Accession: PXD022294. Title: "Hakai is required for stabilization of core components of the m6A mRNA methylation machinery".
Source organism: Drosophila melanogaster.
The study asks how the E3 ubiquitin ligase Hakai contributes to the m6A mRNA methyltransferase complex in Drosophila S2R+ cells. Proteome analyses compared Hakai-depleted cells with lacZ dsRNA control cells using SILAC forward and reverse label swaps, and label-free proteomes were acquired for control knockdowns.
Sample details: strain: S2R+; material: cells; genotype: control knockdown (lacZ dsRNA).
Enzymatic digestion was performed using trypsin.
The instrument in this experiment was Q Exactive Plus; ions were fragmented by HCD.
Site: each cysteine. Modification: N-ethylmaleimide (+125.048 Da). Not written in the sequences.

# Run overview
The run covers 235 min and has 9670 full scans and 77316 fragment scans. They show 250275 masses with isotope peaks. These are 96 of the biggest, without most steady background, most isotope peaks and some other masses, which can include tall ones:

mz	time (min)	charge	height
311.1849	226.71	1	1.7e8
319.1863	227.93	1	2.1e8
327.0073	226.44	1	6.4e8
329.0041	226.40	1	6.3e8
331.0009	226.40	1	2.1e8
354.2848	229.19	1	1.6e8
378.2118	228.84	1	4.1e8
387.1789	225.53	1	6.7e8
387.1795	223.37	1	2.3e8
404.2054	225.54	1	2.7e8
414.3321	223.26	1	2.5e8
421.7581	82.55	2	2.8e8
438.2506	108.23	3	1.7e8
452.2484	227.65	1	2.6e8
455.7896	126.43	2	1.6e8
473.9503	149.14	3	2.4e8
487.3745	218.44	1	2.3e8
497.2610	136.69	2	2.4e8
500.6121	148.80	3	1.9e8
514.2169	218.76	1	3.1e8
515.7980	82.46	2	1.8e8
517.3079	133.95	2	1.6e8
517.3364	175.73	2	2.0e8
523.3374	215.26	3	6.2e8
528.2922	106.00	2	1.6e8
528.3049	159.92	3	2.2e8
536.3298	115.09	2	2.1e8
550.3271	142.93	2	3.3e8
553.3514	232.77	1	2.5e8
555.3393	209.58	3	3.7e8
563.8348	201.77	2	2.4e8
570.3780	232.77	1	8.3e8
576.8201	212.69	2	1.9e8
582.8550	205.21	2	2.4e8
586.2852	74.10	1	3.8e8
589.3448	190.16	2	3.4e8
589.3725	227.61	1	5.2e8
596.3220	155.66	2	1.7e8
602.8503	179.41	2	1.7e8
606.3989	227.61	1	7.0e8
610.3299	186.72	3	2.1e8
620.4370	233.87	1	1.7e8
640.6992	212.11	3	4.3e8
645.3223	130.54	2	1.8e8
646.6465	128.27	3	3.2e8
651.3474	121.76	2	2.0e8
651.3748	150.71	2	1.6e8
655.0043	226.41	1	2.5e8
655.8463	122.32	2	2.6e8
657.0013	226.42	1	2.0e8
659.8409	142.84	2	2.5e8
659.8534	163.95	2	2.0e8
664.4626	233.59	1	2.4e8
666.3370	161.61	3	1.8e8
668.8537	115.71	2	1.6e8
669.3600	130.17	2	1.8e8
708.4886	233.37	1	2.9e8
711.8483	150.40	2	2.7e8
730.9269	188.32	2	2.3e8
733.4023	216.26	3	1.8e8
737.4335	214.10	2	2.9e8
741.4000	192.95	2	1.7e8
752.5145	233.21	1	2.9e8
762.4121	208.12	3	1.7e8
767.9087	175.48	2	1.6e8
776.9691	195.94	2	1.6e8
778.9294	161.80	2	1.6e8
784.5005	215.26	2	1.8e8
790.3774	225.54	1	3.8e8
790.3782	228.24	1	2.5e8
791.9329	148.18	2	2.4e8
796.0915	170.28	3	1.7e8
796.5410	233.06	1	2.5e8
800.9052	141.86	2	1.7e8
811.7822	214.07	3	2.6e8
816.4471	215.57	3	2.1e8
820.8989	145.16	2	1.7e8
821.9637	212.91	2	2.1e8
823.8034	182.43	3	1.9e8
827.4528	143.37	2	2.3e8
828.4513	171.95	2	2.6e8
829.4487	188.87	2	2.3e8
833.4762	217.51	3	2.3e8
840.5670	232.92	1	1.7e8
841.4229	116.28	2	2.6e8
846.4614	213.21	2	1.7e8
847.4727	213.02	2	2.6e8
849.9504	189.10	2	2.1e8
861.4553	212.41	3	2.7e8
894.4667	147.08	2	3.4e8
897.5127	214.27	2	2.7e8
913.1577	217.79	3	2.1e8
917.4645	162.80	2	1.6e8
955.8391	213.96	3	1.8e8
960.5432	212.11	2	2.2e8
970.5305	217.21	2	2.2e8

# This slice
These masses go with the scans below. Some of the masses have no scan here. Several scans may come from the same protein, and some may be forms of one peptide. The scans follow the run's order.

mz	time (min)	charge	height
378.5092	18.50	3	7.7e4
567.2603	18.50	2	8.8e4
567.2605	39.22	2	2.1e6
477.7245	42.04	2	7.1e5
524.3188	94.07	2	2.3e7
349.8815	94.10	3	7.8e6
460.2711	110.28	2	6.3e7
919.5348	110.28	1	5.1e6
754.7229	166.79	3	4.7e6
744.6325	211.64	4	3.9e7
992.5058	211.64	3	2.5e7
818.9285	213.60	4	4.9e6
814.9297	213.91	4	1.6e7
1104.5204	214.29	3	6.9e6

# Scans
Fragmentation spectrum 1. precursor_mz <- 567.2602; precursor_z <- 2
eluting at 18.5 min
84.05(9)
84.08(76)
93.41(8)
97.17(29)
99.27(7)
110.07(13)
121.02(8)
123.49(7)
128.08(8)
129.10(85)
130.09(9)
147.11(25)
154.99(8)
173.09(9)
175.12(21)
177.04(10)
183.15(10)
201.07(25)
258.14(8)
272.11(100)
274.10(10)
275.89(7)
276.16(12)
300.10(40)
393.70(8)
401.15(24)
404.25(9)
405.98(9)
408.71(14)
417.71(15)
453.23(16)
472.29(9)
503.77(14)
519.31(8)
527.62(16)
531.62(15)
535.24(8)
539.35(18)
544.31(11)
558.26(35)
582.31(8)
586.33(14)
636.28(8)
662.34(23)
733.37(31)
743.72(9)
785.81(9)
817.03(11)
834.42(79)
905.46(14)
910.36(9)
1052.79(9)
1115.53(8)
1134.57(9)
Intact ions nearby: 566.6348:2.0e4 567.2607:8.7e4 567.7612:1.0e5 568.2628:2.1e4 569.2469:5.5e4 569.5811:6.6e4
Assigned peaks: imm. E-H2O 84.05, imm. K-NH3 84.08, y1-H2O 129.10, y1-NH3 130.09, y1 147.11, internal AT 173.09, a1 201.07, y2-H2O 258.14, a2 272.11, y2 276.16, b2 300.10, b3 401.15, y3 404.25, y7-H2O^2+ 408.71, y7^2+ 417.71, y8^2+ 453.23, parent-H2O^2+ 558.26, y5 662.34, y6 733.37, y7 834.42, y8 905.46
Match: CATAEEKEK (confident)

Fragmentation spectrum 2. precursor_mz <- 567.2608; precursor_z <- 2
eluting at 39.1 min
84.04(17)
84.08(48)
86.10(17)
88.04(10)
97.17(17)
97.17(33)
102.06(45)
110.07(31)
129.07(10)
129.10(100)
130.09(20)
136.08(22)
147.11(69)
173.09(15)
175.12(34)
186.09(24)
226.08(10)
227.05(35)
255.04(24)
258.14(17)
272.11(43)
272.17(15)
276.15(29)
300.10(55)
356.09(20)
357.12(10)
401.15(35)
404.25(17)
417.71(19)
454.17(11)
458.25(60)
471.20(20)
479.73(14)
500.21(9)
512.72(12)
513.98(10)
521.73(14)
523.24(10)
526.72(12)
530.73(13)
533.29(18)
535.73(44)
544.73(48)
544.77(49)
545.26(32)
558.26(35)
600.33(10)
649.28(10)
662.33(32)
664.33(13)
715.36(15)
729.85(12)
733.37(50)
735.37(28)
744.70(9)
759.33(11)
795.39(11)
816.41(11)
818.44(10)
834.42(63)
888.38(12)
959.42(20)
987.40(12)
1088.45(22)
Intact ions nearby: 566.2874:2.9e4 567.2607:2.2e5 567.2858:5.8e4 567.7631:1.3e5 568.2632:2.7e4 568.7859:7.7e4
Same precursor as scan 1, but 21 min later. The peaks in common include scan 1's b3, y1, y2, y3, y5, y6, y7 and y7^2+.
Assigned peaks: imm. E-H2O 84.04, imm. K-NH3 84.08, imm. E 102.06, y1-H2O 129.10, y1-NH3 130.09, y1 147.11, y2-H2O 258.14, a2 272.11, y2 276.15, b2 300.10, b3 401.15, y3 404.25, y7^2+ 417.71, b4-H2O 454.17, y4 533.29, parent-H2O^2+ 558.26, y5 662.33, y6-H2O 715.36, y6 733.37, y7-H2O 816.41, y7 834.42, a8 959.42, b8 987.40
Match: CATAEEKEK (confident)

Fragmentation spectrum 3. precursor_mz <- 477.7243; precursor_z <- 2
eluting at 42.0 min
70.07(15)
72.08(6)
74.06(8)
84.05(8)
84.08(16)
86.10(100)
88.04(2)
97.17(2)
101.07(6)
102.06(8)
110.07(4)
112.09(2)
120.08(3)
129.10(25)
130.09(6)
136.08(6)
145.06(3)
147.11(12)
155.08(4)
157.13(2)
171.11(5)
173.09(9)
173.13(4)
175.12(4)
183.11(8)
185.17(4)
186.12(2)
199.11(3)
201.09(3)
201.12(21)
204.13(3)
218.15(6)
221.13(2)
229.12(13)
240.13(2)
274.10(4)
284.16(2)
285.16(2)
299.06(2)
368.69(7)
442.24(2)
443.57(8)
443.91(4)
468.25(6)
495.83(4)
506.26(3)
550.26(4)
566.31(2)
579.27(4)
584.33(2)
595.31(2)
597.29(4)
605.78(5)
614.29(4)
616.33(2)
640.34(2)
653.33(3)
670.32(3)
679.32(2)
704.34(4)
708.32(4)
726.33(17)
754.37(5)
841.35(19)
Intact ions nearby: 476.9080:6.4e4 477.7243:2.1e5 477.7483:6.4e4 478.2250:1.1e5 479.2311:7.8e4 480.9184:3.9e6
Assigned peaks: imm. E-H2O 84.05, imm. K-NH3 84.08, imm. L/I 86.10, imm. D 88.04, imm. E 102.06, y1-H2O 129.10, y1-NH3 130.09, imm. Y 136.08, y1 147.11, a2 201.12, y2 218.15, b2 229.12, y4 468.25, y5 597.29, y6-H2O 708.32, y6 726.33, y7 841.35
Match: LDEESYAK (confident)

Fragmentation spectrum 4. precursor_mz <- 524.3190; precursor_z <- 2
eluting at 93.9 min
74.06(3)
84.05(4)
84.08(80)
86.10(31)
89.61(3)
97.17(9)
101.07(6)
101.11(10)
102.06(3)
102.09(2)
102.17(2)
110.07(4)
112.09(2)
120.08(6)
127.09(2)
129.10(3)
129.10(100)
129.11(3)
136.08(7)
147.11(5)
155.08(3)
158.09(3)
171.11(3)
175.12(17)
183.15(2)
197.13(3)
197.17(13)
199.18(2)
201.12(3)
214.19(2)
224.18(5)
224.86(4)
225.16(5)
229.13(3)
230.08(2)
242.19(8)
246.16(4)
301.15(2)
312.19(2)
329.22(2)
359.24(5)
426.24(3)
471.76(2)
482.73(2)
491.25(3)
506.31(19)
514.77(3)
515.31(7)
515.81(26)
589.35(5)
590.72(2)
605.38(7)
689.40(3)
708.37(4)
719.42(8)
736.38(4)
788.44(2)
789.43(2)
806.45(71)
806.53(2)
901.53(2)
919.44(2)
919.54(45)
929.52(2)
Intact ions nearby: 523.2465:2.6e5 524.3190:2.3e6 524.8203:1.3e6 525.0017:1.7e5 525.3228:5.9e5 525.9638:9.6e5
Assigned peaks: imm. K-NH3 84.08, imm. L/I 86.10, a1 101.11, imm. R-NH3 112.09, imm. F 120.08, y1-NH3 158.09, y1 175.12, internal LS 201.12, a2 214.19, b2-H2O 224.18, b2-NH3 225.16, y2-NH3 229.13, b2 242.19, y2 246.16, internal SNV 301.15, b3-NH3 312.19, b3 329.22, y3 359.24, b4-NH3 426.24, y4 506.31, parent-H2O^2+ 515.31, parent-NH3^2+ 515.81, y5 605.38, b6 689.40, y6 719.42, y7-H2O 788.44, y7-NH3 789.43, y7 806.45, y8-H2O 901.53, y8 919.54
Match: KLSNVFLAR (confident)

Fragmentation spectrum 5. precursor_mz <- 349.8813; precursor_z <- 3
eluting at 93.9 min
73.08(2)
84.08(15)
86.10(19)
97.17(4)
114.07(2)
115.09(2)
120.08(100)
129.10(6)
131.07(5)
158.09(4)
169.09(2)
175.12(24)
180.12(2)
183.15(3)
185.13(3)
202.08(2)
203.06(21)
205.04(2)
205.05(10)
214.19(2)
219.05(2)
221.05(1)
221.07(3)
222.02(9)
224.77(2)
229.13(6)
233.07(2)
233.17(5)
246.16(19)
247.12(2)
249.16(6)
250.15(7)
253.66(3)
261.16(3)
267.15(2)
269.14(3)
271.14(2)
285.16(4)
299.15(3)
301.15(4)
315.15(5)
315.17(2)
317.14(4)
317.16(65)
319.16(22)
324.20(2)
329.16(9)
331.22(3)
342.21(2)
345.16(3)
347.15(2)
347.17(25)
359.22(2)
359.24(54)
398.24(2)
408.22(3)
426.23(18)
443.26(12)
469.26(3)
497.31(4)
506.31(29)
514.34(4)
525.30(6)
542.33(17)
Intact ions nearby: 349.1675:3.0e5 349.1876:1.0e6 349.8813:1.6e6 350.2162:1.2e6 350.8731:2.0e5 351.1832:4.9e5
The same neutral mass as scan 4, at another charge and at about the same time. Shared peaks include scan 4's y1, y2, y3 and y4.
Assigned peaks: imm. K-NH3 84.08, imm. L/I 86.10, imm. F 120.08, y1-NH3 158.09, y1 175.12, y3^2+ 180.12, internal LA 185.13, internal SN 202.08, a2 214.19, y2-NH3 229.13, internal FL-CO 233.17, y2 246.16, y4^2+ 253.66, internal FL 261.16, internal SNV 301.15, internal LSN 315.17, y3-NH3 342.21, y3 359.24, b4-NH3 426.23, b4 443.26, y4 506.31, a5 514.34, b5-NH3 525.30, b5 542.33
Match: KLSNVFLAR (confident)

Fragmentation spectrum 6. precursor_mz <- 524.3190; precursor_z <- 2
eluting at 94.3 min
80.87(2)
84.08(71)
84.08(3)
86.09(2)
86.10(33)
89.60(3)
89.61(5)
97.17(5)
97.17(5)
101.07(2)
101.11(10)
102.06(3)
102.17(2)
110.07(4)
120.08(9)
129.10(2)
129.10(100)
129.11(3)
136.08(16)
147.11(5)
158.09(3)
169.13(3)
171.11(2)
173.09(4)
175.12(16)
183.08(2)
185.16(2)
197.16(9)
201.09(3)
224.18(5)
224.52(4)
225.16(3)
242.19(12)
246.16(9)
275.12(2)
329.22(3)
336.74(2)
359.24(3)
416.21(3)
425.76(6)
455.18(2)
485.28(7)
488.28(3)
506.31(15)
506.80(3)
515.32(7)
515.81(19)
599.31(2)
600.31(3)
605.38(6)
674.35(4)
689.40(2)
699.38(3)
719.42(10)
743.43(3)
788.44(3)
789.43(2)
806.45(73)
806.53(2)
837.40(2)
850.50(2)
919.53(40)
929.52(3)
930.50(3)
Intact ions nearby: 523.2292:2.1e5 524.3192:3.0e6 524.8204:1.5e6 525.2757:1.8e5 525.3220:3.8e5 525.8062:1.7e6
The same precursor as scan 4 and at about the same time. Recurring here: that scan's y1, y2, y3, y4, y5, y6, y7 and y8.
Assigned peaks: imm. K-NH3 84.08, imm. L/I 86.10, a1 101.11, imm. F 120.08, y1-NH3 158.09, y1 175.12, b2-H2O 224.18, b2-NH3 225.16, b2 242.19, y2 246.16, b3 329.22, y3 359.24, y4 506.31, parent-H2O^2+ 515.32, parent-NH3^2+ 515.81, y5 605.38, b6 689.40, y6 719.42, y7-H2O 788.44, y7-NH3 789.43, y7 806.45, y8 919.53
Match: KLSNVFLAR (confident)

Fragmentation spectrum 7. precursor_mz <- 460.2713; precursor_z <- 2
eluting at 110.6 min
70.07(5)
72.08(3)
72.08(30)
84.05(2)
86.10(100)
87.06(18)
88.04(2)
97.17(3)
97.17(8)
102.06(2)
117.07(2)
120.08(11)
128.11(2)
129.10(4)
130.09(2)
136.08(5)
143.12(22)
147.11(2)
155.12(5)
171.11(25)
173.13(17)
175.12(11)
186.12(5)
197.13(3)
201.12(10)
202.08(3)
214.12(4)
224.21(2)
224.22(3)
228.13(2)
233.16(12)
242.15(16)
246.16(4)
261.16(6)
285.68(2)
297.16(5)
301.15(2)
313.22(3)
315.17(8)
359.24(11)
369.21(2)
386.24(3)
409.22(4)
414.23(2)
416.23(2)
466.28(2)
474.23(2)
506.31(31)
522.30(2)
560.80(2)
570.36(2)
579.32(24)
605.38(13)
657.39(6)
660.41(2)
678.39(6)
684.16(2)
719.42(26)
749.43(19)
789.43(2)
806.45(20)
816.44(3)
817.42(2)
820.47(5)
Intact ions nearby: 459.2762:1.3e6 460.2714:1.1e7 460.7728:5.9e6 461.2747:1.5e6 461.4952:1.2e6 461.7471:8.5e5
Against scan 5, the neutral mass is about 128.09 Da lighter. Recurring here: that scan's y1, y2, y3 and y4. Moved by the same mass: scan 5's b4 to 315.17 (b3 here), b5 to 414.23 (b4 here).
Assigned peaks: imm. V 72.08, imm. L/I 86.10, imm. N 87.06, imm. F 120.08, a2 173.13, y1 175.12, internal NV-CO 186.12, b2 201.12, internal SN 202.08, internal NV 214.12, internal FL-CO 233.16, y2 246.16, internal FL 261.16, b3-H2O 297.16, internal SNV 301.15, b3 315.17, y3 359.24, a4 386.24, b4 414.23, y4 506.31, y5 605.38, y6 719.42, y7-NH3 789.43, y7 806.45
Match: LSNVFLAR (confident)

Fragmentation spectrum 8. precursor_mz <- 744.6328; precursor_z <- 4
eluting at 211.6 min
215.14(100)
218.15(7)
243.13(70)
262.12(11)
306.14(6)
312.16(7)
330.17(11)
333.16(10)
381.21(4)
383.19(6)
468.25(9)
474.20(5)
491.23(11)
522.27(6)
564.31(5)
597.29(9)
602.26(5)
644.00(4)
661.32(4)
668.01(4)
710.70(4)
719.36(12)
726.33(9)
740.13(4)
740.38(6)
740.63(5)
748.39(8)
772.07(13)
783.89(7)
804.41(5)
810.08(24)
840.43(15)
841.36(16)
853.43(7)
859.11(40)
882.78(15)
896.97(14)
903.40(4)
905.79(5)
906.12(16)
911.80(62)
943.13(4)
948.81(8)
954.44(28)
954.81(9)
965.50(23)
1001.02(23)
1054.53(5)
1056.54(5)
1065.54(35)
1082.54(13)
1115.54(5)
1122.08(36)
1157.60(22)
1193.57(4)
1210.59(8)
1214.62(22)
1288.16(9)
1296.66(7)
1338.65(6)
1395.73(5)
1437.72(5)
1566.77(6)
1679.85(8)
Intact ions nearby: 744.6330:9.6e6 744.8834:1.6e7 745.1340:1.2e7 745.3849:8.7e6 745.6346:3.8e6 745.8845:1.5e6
Relative to scan 3, the neutral mass is about 2021.07 Da heavier. Shared peaks include that scan's y2, y4, y5, y6 and y7.
Assigned peaks: a2 215.14, y2 218.15, b2 243.13, internal FN 262.12, internal SAF 306.14, b3-H2O 312.16, b3 330.17, internal AFN 333.16, y3 381.21, b4-H2O 383.19, y4 468.25, y5 597.29, y16^3+ 644.00, y11-NH3^2+ 661.32, y18^3+ 710.70, y12^2+ 719.36, y6 726.33, parent-H2O^4+ 740.13, parent-NH3^4+ 740.38, parent-NH3^4+ iso1 740.63, y19^3+ 748.39, y20^3+ 772.07, y13^2+ 783.89, y21^3+ 810.08, y14^2+ 840.43, y7 841.36, y22^3+ 859.11, y23^3+ 882.78, y15^2+ 896.97, y24^3+ 911.80, y8 954.44, y25^3+ 954.81, y16^2+ 965.50, y17^2+ 1001.02, y18-H2O^2+ 1056.54, y18^2+ 1065.54, y9 1082.54, y19^2+ 1122.08, y20^2+ 1157.60, y10-NH3 1193.57, y10 1210.59, y21^2+ 1214.62, y22^2+ 1288.16, b12 1296.66, y11 1338.65, y12 1437.72, y13 1566.77, y14 1679.85
Match: LESAFNALEAHIIEVQQKLDEESYAK (confident)

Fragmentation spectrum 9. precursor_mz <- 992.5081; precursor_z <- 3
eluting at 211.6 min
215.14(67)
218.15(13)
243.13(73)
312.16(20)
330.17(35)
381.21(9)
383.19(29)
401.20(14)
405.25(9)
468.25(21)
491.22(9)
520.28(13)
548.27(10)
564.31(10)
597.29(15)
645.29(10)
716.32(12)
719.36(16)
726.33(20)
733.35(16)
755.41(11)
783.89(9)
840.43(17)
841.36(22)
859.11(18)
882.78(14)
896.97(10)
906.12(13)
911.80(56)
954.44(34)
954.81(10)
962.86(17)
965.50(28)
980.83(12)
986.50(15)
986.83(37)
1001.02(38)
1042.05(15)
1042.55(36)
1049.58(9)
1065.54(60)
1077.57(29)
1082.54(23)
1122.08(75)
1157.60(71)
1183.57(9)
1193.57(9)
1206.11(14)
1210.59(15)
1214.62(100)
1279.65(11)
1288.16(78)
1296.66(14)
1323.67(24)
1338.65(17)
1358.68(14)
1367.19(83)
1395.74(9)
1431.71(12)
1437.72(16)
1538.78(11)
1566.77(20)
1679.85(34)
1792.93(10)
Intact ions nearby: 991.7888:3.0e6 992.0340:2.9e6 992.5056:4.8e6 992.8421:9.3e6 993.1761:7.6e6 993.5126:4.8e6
Same neutral mass as scan 8, in a different charge state and at about the same time. The peaks in common include that scan's y18^2+, y19^2+, y20^2+, y21^2+, y22^2+, y23^3+, y24^3+ and y25^3+.
Assigned peaks: a2 215.14, y2 218.15, b2 243.13, b3-H2O 312.16, b3 330.17, y3 381.21, b4-H2O 383.19, b4 401.20, y4 468.25, a5 520.28, b5 548.27, y5 597.29, b6-NH3 645.29, b7-NH3 716.32, y12^2+ 719.36, y6 726.33, b7 733.35, y13^2+ 783.89, y14^2+ 840.43, y7 841.36, y23^3+ 882.78, y15^2+ 896.97, y24^3+ 911.80, y8 954.44, y25^3+ 954.81, y16^2+ 965.50, parent-H2O^3+ 986.50, parent-NH3^3+ 986.83, y17^2+ 1001.02, y18^2+ 1065.54, y9 1082.54, y19^2+ 1122.08, y20^2+ 1157.60, b11 1183.57, y10-NH3 1193.57, y21-NH3^2+ 1206.11, y10 1210.59, y21^2+ 1214.62, y22^2+ 1288.16, b12 1296.66, y23^2+ 1323.67, y11 1338.65, y24-NH3^2+ 1358.68, y24^2+ 1367.19, y25^2+ 1431.71, y12 1437.72, b14 1538.78, y13 1566.77, y14 1679.85, y15 1792.93
Match: LESAFNALEAHIIEVQQKLDEESYAK (confident)

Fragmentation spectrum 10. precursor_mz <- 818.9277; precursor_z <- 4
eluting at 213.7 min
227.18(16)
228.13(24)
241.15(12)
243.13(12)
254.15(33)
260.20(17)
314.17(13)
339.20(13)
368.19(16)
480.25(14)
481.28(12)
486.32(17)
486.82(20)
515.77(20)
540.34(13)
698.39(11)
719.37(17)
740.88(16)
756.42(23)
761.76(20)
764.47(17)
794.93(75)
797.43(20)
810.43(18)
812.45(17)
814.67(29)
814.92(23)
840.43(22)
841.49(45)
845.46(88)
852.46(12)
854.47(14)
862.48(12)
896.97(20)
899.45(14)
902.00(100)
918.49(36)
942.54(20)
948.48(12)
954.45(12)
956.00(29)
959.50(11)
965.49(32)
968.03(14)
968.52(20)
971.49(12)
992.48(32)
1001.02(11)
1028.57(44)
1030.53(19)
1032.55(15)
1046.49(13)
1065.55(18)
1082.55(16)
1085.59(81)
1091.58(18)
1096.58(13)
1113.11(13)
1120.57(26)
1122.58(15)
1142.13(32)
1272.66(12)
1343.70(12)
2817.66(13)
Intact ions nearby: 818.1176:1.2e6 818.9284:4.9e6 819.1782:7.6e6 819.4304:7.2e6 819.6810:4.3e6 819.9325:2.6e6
Assigned peaks: -
Match: unassigned

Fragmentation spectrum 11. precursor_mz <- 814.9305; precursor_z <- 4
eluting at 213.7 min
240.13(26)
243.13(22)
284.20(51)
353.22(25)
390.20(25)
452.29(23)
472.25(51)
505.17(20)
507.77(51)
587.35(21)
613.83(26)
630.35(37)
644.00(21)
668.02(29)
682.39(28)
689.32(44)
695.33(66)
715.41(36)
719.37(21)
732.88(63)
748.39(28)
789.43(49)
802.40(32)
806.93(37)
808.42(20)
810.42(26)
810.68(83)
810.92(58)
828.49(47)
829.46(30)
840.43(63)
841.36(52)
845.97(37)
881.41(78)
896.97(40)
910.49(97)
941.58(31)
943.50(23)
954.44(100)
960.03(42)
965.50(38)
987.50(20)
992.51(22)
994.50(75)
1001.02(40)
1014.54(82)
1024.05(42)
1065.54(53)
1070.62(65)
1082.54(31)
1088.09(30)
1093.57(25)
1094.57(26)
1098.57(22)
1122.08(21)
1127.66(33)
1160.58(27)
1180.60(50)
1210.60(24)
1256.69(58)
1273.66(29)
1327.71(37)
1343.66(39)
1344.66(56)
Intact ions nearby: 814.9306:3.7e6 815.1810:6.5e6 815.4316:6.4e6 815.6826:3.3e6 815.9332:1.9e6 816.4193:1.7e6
Assigned peaks: -
Match: no confident match

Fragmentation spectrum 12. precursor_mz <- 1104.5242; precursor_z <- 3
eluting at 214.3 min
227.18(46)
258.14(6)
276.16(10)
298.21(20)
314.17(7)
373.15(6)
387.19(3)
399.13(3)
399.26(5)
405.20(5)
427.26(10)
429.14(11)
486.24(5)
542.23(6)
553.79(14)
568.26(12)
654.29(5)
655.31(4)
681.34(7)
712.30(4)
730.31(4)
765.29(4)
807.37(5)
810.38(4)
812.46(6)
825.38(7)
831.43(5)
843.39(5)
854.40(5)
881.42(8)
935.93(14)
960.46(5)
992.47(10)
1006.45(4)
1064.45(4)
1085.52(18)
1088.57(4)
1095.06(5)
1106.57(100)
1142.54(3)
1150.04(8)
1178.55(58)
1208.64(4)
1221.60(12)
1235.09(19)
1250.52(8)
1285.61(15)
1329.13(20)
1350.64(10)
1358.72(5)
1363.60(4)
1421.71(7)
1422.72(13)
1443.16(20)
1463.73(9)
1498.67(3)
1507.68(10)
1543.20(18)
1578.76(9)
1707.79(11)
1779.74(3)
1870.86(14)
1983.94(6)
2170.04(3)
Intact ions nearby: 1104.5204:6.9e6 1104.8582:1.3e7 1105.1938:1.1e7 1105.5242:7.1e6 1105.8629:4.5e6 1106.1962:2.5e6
Assigned peaks: b2 227.18, y2-H2O 258.14, y2 276.16, b3 298.21, internal LAE 314.17, internal GEW 373.15, y3-H2O 387.19, a4 399.26, y3 405.20, b4 427.26, internal AEC 429.14, internal LGEW 486.24, internal LAEC 542.23, y9^2+ 553.79, y4 568.26, b5 655.31, y5 681.34, y6 810.38, b7-H2O 825.38, b7 843.39, y14^2+ 854.40, y7 881.42, y15^2+ 935.93, y16^2+ 992.47, y17^2+ 1085.52, y9-H2O 1088.57, y9 1106.57, b10 1142.54, y18^2+ 1150.04, y19^2+ 1178.55, y10 1221.60, y20^2+ 1235.09, y21^2+ 1285.61, y22^2+ 1329.13, y11 1350.64, y23^2+ 1443.16, y12 1463.73, y24-H2O^2+ 1498.67, y24^2+ 1507.68, y25^2+ 1543.20, y13 1578.76, y14 1707.79, y15 1870.86, y16 1983.94
Match: LLAECSTLGEWLYEDLEDPKAEIYEEK (confident)

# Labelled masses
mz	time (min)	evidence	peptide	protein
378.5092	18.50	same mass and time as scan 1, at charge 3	CATAEEKEK	Grp170
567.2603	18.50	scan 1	CATAEEKEK	Grp170
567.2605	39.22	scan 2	CATAEEKEK	Grp170
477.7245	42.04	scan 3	LDEESYAK	Grp170
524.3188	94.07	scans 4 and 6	KLSNVFLAR	Grp170
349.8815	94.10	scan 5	KLSNVFLAR	Grp170
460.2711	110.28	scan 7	LSNVFLAR	Grp170
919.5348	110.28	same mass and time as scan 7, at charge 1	LSNVFLAR	Grp170
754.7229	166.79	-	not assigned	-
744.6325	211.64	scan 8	LESAFNALEAHIIEVQQKLDEESYAK	Grp170
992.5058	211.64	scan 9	LESAFNALEAHIIEVQQKLDEESYAK	Grp170
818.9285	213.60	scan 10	not assigned	-
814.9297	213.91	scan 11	not assigned	-
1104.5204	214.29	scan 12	LLAECSTLGEWLYEDLEDPKAEIYEEK	Grp170

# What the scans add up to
- Scans 1, 2, 3, 4, 5, 6, 7, 8, 9 and 12: 6 peptides of Hypoxia up-regulated protein 1 (Grp170, O46067). These scans cover residues 674-735 and 741-749 of its 923 residues.